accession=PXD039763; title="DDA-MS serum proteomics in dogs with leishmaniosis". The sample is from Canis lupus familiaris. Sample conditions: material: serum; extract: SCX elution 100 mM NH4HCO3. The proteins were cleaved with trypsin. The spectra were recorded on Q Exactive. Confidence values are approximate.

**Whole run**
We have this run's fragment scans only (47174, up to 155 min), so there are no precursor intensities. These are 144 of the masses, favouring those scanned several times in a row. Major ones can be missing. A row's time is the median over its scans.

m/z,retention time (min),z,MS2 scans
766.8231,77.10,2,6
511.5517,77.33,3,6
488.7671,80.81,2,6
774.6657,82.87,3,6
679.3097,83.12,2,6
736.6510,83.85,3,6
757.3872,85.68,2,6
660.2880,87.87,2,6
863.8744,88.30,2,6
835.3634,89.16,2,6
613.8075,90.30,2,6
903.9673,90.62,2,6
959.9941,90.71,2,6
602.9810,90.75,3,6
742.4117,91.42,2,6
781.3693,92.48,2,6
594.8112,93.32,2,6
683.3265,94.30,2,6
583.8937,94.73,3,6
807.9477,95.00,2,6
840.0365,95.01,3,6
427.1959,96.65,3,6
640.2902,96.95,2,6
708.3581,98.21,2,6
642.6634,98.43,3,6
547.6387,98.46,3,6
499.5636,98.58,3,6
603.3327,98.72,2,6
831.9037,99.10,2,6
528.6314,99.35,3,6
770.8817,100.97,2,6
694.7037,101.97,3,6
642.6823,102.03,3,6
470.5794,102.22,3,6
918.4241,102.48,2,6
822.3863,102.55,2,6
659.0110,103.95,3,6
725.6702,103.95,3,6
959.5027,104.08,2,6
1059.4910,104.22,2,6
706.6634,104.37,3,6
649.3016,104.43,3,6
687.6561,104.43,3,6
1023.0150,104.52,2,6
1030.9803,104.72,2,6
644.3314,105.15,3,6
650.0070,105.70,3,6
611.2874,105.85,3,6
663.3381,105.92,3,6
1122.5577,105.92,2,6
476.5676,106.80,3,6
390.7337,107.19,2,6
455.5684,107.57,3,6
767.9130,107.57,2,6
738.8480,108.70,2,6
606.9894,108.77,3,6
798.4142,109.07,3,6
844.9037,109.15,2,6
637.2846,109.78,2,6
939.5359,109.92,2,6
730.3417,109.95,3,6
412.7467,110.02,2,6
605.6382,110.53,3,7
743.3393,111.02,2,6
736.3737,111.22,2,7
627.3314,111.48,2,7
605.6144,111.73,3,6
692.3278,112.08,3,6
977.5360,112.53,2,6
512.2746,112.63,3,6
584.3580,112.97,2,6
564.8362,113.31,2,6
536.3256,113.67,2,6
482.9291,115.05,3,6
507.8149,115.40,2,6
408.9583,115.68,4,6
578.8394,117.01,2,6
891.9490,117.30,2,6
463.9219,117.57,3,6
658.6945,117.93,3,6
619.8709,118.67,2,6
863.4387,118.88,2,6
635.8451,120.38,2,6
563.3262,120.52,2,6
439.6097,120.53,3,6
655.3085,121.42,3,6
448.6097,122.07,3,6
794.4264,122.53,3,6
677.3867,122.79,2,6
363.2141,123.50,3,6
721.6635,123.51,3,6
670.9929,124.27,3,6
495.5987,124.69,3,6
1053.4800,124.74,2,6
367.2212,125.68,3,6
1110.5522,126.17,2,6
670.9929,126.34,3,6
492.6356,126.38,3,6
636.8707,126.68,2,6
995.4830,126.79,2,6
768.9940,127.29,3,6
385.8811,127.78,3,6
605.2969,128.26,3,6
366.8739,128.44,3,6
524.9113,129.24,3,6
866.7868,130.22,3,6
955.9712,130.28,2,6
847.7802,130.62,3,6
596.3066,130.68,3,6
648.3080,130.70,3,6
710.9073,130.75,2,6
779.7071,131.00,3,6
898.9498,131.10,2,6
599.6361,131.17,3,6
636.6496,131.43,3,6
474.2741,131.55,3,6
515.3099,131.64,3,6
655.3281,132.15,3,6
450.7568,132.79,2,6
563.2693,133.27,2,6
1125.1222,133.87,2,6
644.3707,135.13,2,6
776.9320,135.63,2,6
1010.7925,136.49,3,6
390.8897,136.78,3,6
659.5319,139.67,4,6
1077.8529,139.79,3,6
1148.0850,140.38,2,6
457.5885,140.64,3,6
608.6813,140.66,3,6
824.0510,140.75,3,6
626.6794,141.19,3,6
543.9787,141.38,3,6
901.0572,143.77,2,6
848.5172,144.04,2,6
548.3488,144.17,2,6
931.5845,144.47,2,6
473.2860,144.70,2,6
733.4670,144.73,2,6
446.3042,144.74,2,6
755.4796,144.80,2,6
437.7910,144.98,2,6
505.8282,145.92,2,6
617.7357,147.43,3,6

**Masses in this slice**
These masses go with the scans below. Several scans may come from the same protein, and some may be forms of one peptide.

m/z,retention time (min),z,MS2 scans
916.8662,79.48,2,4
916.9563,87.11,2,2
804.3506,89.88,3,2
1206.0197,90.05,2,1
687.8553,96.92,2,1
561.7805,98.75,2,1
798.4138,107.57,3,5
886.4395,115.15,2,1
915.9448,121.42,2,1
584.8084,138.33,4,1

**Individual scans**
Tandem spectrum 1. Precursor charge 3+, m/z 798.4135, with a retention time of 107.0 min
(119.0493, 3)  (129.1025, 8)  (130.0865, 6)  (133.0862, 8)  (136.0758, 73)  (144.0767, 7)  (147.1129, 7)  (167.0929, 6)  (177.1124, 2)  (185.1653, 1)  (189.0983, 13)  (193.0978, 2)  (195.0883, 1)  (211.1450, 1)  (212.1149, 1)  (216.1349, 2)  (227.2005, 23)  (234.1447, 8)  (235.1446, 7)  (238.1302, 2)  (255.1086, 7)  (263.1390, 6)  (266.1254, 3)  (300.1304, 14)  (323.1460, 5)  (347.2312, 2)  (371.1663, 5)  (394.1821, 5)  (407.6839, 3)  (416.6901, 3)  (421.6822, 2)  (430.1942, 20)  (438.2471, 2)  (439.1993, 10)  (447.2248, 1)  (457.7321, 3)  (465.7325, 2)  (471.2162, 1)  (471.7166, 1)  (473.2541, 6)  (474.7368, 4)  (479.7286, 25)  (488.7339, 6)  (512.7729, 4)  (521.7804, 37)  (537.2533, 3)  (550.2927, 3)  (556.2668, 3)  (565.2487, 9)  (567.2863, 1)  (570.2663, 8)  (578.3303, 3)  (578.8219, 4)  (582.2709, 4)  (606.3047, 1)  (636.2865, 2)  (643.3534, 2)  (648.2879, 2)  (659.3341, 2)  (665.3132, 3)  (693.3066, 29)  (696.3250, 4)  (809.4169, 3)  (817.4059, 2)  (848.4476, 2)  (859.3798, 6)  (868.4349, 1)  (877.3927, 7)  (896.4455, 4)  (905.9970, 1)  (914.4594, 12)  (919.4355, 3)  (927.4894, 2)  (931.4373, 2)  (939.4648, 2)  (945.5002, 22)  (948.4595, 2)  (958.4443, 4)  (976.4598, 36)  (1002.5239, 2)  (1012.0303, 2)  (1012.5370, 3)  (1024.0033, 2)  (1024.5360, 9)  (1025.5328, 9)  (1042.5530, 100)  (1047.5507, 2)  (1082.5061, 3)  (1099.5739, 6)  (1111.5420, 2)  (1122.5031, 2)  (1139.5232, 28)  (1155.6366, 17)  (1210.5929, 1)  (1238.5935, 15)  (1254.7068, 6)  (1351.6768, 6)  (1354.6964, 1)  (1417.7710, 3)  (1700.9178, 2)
Putative peptide: GKPFQRSGSPDSLRIFE[Carbamidomethyl]SEAK - long shot / GKPFQRSGSPDSLRIFESE[Carbamidomethyl]AK - long shot / GKPFQRSGSPD[Carbamidomethyl]SLRIFESEAK - long shot
The site of the modification is ambiguous.
Peak annotations for the leading candidate: {"1042.5530": "b10+", "521.7804": "b10++", "945.5002": "b9+", "1025.5328": "b10-NH3+", "1024.5360": "b10-H2O+", "133.0862": "b3-H2O++", "129.1025": "y1-H2O+", "147.1129": "y1+", "130.0865": "y1-NH3+", "473.2541": "b9++", "512.7729": "b10-H2O++", "927.4894": "b9-H2O+", "447.2248": "int IFE[Carbamidomethyl]"}

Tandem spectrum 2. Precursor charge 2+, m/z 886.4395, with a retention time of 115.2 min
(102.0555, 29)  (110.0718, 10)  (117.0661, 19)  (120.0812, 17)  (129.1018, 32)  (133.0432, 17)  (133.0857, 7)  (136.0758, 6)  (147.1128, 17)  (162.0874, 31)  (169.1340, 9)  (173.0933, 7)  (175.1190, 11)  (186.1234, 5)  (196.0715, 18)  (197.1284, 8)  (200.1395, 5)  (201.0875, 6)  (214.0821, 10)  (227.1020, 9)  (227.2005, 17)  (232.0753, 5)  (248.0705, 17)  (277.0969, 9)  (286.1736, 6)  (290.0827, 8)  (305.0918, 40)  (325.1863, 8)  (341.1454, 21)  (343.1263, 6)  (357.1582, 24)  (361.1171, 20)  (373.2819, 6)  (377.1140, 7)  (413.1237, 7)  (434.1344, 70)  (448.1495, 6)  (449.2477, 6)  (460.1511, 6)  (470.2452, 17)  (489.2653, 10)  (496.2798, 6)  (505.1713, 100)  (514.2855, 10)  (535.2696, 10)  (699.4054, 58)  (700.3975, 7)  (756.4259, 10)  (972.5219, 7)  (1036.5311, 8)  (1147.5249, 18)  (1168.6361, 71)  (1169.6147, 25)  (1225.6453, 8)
Putative peptide: [Carbamidomethyl]-SC[Carbamidomethyl]EAVPVC[Carbamidomethyl]LPLNLDK - likely / SC[Carbamidomethyl]E[Carbamidomethyl]AVPVC[Carbamidomethyl]LPLNLDK - long shot
The site of the modification is ambiguous.
Peak annotations for the leading candidate: {"505.1713": "b4+", "1168.6361": "y10+", "434.1344": "b3+", "699.4054": "y6+", "305.0918": "b2+", "129.1018": "y1-H2O+", "102.0555": "immonium E", "357.1582": "int PVC[Carbamidomethyl]", "361.1171": "int C[Carbamidomethyl]EA", "117.0661": "a1+", "470.2452": "int PVC[Carbamidomethyl]L", "147.1128": "y1+", "133.0432": "immonium C(cam)", "489.2653": "y4+", "277.0969": "a2+", "169.1340": "int VP-CO", "290.0827": "int C[Carbamidomethyl]E", "325.1863": "int PLN", "197.1284": "int VP", "173.0933": "int EA-CO", "972.5219": "y8+", "201.0875": "int EA"}

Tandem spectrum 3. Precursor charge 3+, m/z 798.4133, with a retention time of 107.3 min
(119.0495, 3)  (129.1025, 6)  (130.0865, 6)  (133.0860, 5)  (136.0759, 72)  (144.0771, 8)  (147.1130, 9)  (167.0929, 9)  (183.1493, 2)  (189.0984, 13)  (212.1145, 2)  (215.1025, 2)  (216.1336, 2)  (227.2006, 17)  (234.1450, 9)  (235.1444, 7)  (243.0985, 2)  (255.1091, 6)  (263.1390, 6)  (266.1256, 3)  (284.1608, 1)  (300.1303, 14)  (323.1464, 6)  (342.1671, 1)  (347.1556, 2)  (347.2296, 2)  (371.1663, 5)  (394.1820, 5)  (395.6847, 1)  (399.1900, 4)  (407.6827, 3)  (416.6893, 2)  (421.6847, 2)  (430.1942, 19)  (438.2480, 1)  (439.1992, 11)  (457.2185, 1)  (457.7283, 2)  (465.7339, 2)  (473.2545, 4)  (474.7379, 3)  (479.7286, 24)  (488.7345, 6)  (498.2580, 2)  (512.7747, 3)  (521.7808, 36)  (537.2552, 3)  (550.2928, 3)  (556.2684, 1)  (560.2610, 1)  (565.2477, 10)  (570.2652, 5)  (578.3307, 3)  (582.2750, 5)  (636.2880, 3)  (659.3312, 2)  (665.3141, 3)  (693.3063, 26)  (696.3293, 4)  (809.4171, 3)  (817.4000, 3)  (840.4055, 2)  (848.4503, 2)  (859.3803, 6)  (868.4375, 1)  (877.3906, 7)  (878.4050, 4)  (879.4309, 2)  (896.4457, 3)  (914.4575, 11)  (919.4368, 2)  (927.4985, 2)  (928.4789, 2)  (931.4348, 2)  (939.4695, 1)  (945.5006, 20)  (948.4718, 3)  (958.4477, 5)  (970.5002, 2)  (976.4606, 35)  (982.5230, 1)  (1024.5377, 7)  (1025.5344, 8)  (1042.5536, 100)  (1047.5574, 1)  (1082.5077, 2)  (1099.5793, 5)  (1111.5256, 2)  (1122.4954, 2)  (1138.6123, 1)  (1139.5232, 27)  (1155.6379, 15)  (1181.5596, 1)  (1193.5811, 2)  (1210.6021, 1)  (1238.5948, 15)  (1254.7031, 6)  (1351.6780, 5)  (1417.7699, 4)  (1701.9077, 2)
Putative peptide: GKPFQRSGSPDSLRIFE[Carbamidomethyl]SEAK - long shot / GKPFQRSGSPDSLRIFESE[Carbamidomethyl]AK - long shot / GKPFQRSGSPD[Carbamidomethyl]SLRIFESEAK - long shot
The site of the modification is ambiguous.
Peak annotations for the leading candidate: {"1042.5536": "b10+", "521.7808": "b10++", "945.5006": "b9+", "147.1130": "y1+", "1025.5344": "b10-NH3+", "1024.5377": "b10-H2O+", "129.1025": "y1-H2O+", "130.0865": "y1-NH3+", "133.0860": "b3-H2O++", "473.2545": "b9++", "512.7747": "b10-H2O++", "927.4985": "b9-H2O+", "928.4789": "b9-NH3+"}

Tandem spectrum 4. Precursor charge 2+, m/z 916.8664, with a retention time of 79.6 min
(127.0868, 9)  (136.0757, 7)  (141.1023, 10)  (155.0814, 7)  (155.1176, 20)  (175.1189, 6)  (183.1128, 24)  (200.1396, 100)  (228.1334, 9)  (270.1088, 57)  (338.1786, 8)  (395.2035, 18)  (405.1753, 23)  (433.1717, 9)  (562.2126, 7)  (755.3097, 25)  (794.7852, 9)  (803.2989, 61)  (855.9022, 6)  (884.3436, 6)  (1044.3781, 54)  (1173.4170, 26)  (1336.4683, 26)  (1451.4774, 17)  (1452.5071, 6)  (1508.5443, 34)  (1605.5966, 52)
Putative peptide: NIPGDYEC[Carbamidomethyl]EC[Carbamidomethyl]AEGYR - near certain
Peak annotations: {"200.1396": "a2+", "803.2989": "y13++", "270.1088": "int PGD", "1044.3781": "y8+", "1605.5966": "y13+", "1508.5443": "y12+", "1173.4170": "y9+", "1336.4683": "y10+", "755.3097": "y6+", "395.2035": "y3+", "794.7852": "y13-NH3++", "228.1334": "b2+", "433.1717": "int PGDY", "127.0868": "int PG-CO", "338.1786": "y2+", "155.0814": "int PG", "562.2126": "int PGDYE", "136.0757": "immonium Y", "175.1189": "y1+", "884.3436": "y7+"}

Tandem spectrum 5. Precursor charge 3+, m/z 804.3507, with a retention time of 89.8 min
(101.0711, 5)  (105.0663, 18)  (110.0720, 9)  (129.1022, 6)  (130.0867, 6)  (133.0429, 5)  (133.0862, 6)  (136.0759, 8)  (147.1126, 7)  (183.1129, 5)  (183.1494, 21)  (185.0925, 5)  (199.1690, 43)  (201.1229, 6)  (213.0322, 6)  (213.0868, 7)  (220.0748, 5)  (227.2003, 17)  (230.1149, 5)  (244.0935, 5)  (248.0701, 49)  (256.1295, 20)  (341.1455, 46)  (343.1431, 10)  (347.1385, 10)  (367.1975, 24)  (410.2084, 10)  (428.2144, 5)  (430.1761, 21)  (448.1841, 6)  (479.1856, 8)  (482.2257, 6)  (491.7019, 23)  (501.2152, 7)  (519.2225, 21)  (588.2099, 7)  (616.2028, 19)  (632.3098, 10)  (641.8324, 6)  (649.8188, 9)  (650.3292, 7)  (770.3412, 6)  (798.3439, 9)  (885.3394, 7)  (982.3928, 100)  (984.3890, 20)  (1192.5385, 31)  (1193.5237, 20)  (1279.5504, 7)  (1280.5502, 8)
Putative peptide: SC[Carbamidomethyl]VTAIPDQC[Carbamidomethyl]SPLPC[Carbamidomethyl]NEDGYK - near certain
Peak annotations: {"982.3928": "y8+", "248.0701": "b2+", "341.1455": "int PDQ", "1192.5385": "y10+", "367.1975": "y3+", "491.7019": "y8++", "430.1761": "b4-H2O+", "519.2225": "b5+", "616.2028": "int PC[Carbamidomethyl]NED", "347.1385": "b3+", "632.3098": "b6+", "798.3439": "precursor-H2O+++", "1280.5502": "y11+ isotope", "136.0759": "immonium Y", "213.0868": "int PD", "1279.5504": "y11+", "147.1126": "y1+", "501.2152": "b5-H2O+", "588.2099": "int PDQC[Carbamidomethyl]S", "885.3394": "y7+", "130.0867": "y1-NH3+", "129.1022": "y1-H2O+", "201.1229": "int VT", "482.2257": "y4+", "448.1841": "b4+", "220.0748": "a2+", "133.0429": "immonium C(cam)", "101.0711": "immonium Q", "244.0935": "int DQ", "185.0925": "int SP", "183.1129": "int VT-H2O"}

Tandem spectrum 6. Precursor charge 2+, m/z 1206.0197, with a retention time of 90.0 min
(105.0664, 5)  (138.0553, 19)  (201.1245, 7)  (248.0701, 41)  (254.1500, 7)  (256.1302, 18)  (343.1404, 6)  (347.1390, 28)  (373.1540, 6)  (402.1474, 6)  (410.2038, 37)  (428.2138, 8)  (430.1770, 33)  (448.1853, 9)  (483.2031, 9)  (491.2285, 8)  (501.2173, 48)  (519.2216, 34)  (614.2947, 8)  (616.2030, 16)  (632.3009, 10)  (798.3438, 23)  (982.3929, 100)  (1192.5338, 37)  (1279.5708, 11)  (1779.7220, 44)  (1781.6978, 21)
The same neutral mass as scan 5, in a different charge state and at about the same time. Recurring here: scan 5's b2+, b3+, b4+, b5+, b6+, y8+, y10+ and y11+.
Putative peptide: SC[Carbamidomethyl]VTAIPDQC[Carbamidomethyl]SPLPC[Carbamidomethyl]NEDGYK - very likely
Peak annotations: {"982.3929": "y8+", "501.2173": "b5-H2O+", "1779.7220": "y15+", "248.0701": "b2+", "1192.5338": "y10+", "519.2216": "b5+", "430.1770": "b4-H2O+", "347.1390": "b3+", "616.2030": "int PC[Carbamidomethyl]NED", "1279.5708": "y11+", "632.3009": "b6+", "448.1853": "b4+", "491.2285": "a5+", "614.2947": "b6-H2O+", "201.1245": "int VT"}

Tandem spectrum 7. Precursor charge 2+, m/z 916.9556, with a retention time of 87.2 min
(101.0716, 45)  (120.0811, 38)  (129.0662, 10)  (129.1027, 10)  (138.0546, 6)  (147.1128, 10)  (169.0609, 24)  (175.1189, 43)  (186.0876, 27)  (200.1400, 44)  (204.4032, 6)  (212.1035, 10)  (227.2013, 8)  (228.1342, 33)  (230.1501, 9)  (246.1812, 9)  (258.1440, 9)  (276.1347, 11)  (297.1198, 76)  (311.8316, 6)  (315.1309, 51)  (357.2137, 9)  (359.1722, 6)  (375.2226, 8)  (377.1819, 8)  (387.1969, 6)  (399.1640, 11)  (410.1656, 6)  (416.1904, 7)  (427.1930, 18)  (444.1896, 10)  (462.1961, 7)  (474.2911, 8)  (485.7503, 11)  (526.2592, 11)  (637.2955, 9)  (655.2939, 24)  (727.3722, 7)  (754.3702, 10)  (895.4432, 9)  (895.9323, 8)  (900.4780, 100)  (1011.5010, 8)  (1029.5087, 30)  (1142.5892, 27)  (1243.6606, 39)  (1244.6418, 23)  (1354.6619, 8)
Putative peptide: EGQFQTLEPNSQVEVK - near certain
Peak annotations: {"900.4780": "y8+", "297.1198": "b3-H2O+", "315.1309": "b3+", "101.0716": "immonium Q", "200.1400": "int QV-CO", "1243.6606": "y11+", "120.0811": "immonium F", "228.1342": "int QV", "1029.5087": "y9+", "1142.5892": "y10+", "186.0876": "int GQ", "169.0609": "b2-H2O+", "427.1930": "int PNSQ", "526.2592": "int PNSQV", "276.1347": "int QF", "212.1035": "int PN", "147.1128": "y1+", "129.1027": "y1-H2O+", "444.1896": "b4-H2O+", "357.2137": "y3-H2O+", "246.1812": "y2+", "377.1819": "int FQT", "375.2226": "y3+", "474.2911": "y4+", "1011.5010": "y9-H2O+", "1354.6619": "y12-NH3+", "462.1961": "b4+", "359.1722": "int FQT-H2O"}

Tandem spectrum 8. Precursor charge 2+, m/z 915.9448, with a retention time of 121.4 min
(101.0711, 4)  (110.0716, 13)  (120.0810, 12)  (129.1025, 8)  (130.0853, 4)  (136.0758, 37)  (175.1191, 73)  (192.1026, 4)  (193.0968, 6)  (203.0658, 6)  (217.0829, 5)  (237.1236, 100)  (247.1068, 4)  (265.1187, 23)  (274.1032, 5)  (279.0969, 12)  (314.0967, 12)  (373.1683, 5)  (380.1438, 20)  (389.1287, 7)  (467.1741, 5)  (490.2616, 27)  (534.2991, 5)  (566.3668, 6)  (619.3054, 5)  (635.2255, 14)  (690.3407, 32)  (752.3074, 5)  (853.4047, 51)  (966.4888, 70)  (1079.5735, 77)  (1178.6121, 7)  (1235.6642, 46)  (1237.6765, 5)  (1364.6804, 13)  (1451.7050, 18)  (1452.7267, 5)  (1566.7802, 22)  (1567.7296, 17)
Putative peptide: TYDSEGVILYAESLDR - near certain
Peak annotations: {"237.1236": "a2+", "1079.5735": "y9+", "175.1191": "y1+", "966.4888": "y8+", "853.4047": "y7+", "1235.6642": "y11+", "136.0758": "immonium Y", "690.3407": "y6+", "490.2616": "y4+", "265.1187": "b2+", "380.1438": "b3+", "635.2255": "b6-H2O+", "279.0969": "int YD", "389.1287": "int DSEG", "203.0658": "int DS", "619.3054": "y5+", "274.1032": "int SEG", "752.3074": "b7+", "217.0829": "int SE", "467.1741": "b4+", "247.1068": "b2-H2O+"}

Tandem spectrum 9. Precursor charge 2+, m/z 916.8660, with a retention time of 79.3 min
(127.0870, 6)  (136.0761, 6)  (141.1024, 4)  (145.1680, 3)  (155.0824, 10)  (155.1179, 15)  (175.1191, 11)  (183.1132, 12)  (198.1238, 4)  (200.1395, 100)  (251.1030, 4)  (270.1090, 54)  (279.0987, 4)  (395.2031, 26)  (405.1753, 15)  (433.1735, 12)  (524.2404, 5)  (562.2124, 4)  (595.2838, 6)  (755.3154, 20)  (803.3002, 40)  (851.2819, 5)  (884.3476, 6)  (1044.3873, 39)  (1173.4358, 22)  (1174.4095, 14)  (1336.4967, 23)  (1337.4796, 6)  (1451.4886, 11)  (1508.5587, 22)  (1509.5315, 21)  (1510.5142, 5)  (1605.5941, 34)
The same precursor as scan 4 and at about the same time. Recurring here: scan 4's y3+, y6+, y7+, y8+, y9+, y10+, y13+ and y13++.
Putative peptide: NIPGDYEC[Carbamidomethyl]EC[Carbamidomethyl]AEGYR - near certain
Peak annotations: {"200.1395": "a2+", "270.1090": "int PGD", "803.3002": "y13++", "1044.3873": "y8+", "1605.5941": "y13+", "395.2031": "y3+", "1336.4967": "y10+", "1173.4358": "y9+", "755.3154": "y6+", "433.1735": "int PGDY", "175.1191": "y1+", "155.0824": "int PG", "884.3476": "y7+", "136.0761": "immonium Y", "127.0870": "int PG-CO", "595.2838": "y5+", "524.2404": "y4+", "562.2124": "int PGDYE", "279.0987": "int DY", "251.1030": "int DY-CO"}

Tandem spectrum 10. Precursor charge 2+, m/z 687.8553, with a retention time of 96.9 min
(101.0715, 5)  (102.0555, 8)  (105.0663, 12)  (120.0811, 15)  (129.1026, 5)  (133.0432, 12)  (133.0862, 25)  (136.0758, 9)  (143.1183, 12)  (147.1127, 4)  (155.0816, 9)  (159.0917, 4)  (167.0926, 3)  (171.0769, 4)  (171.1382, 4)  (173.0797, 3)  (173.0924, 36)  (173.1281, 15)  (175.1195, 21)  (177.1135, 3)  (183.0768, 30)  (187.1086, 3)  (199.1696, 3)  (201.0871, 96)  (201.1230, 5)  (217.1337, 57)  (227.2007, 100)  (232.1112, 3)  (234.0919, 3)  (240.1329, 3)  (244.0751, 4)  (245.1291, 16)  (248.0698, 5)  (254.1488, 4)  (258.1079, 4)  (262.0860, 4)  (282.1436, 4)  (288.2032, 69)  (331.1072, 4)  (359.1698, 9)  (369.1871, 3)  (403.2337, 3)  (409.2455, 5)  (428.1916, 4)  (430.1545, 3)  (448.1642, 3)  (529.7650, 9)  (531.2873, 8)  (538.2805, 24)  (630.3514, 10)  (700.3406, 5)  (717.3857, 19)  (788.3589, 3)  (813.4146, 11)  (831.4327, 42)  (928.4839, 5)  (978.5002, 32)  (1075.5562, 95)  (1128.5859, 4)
Putative peptide: EAVPFNSVQDLR - near certain
Peak annotations: {"201.0871": "b2+", "1075.5562": "y9+", "288.2032": "y2+", "217.1337": "int PF-CO", "831.4327": "y7+", "173.0924": "a2+", "978.5002": "y8+", "183.0768": "b2-H2O+", "538.2805": "y9++", "175.1195": "y1+", "717.3857": "y6+", "245.1291": "int PF", "120.0811": "immonium F", "813.4146": "y7-H2O+", "630.3514": "y5+", "529.7650": "y9-NH3++", "359.1698": "int PFN", "531.2873": "y4+", "102.0555": "a1+", "101.0715": "immonium Q", "282.1436": "b3-H2O+", "403.2337": "y3+", "187.1086": "int SV"}

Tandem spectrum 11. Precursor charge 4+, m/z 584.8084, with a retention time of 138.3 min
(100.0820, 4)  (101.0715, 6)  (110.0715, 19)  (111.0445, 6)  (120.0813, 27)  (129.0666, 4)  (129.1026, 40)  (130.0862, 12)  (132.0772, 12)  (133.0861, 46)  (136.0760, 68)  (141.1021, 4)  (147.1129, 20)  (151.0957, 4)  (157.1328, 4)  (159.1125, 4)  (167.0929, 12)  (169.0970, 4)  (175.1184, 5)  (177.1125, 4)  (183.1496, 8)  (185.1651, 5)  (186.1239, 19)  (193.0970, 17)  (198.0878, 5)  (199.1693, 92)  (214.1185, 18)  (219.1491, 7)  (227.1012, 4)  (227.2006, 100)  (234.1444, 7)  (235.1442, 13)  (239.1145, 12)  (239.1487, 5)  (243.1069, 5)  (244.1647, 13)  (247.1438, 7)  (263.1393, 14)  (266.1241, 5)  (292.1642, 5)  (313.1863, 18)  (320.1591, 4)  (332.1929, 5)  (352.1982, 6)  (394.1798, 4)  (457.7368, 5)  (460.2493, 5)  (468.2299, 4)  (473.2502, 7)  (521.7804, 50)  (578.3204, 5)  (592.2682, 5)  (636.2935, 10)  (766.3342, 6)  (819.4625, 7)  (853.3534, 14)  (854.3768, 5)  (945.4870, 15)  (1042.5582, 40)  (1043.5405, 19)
Putative peptide: GKPFQRSGSPDSLRIFESEAK - toss-up
Peak annotations: {"521.7804": "b10++", "133.0861": "b3-H2O++", "1042.5582": "b10+", "129.1026": "y1-H2O+", "120.0813": "immonium F", "147.1129": "y1+", "186.1239": "b2+", "945.4870": "b9+", "130.0862": "y1-NH3+", "473.2502": "b9++", "101.0715": "immonium Q", "169.0970": "b2-NH3+"}

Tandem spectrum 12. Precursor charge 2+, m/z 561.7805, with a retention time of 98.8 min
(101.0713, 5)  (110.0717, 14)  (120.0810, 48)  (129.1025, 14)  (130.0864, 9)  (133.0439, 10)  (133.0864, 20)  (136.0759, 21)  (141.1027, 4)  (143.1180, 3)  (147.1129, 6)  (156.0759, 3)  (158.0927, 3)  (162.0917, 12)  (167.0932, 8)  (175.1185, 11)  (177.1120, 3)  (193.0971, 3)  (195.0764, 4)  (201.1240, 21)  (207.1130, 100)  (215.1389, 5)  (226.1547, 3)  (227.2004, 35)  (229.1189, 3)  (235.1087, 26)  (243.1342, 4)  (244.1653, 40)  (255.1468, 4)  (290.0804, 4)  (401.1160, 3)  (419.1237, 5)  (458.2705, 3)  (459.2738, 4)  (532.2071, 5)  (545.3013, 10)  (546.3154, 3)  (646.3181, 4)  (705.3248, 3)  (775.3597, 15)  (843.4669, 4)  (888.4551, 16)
Putative peptide: SFLEEC[Carbamidomethyl]LPK - near certain
Peak annotations: {"207.1130": "a2+", "120.0810": "immonium F", "244.1653": "y2+", "235.1087": "b2+", "888.4551": "y7+", "775.3597": "y6+", "129.1025": "y1-H2O+", "133.0439": "immonium C(cam)", "130.0864": "y1-NH3+", "147.1129": "y1+", "419.1237": "int EEC[Carbamidomethyl]", "215.1389": "int LE-CO", "532.2071": "int LEEC[Carbamidomethyl]", "243.1342": "int LE", "290.0804": "int EC[Carbamidomethyl]", "646.3181": "y5+", "226.1547": "y2-H2O+"}

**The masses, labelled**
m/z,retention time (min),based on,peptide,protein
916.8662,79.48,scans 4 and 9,NIPGDYEC[Carbamidomethyl]EC[Carbamidomethyl]AEGYR,PROS1
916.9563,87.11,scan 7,EGQFQTLEPNSQVEVK,Complement C3 (A0A8C0P4C6)
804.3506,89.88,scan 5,SC[Carbamidomethyl]VTAIPDQC[Carbamidomethyl]SPLPC[Carbamidomethyl]NEDGYK,PROS1
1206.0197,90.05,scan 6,SC[Carbamidomethyl]VTAIPDQC[Carbamidomethyl]SPLPC[Carbamidomethyl]NEDGYK,PROS1
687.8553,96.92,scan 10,EAVPFNSVQDLR,Complement C3 (A0A8C0P4C6)
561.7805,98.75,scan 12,SFLEEC[Carbamidomethyl]LPK,Complement C3 (A0A8C0P4C6)
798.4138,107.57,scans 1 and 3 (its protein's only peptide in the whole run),GKPFQRSGSPDSLRIFE[Carbamidomethyl]SEAK (only a guess),"Winged helix Storkhead-box1 domain-containing protein (A0A8C0NW44), if the peptide is right (rests on one peptide)"
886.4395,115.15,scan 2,[Carbamidomethyl]-SC[Carbamidomethyl]EAVPVC[Carbamidomethyl]LPLNLDK (uncertain),"PROS1, if the peptide is right"
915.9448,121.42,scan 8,TYDSEGVILYAESLDR,PROS1
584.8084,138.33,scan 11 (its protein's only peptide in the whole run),GKPFQRSGSPDSLRIFESEAK (only a guess),"Winged helix Storkhead-box1 domain-containing protein (A0A8C0NW44), if the peptide is right (rests on one peptide)"

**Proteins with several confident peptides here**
- Scans 4, 5, 6, 8 and 9: 3 peptides of Vitamin K-dependent protein S (PROS1, A0A8C0NRH8). These scans cover residues 112-132, 219-233 and 331-346 of its 788 residues. Scan 2 may belong here too.
- Scans 7, 10 and 12: 3 peptides of Complement C3 (LOC484960, A0A8C0P4C6). These scans cover residues 570-585, 1175-1183 and 1286-1297 of its 1662 residues.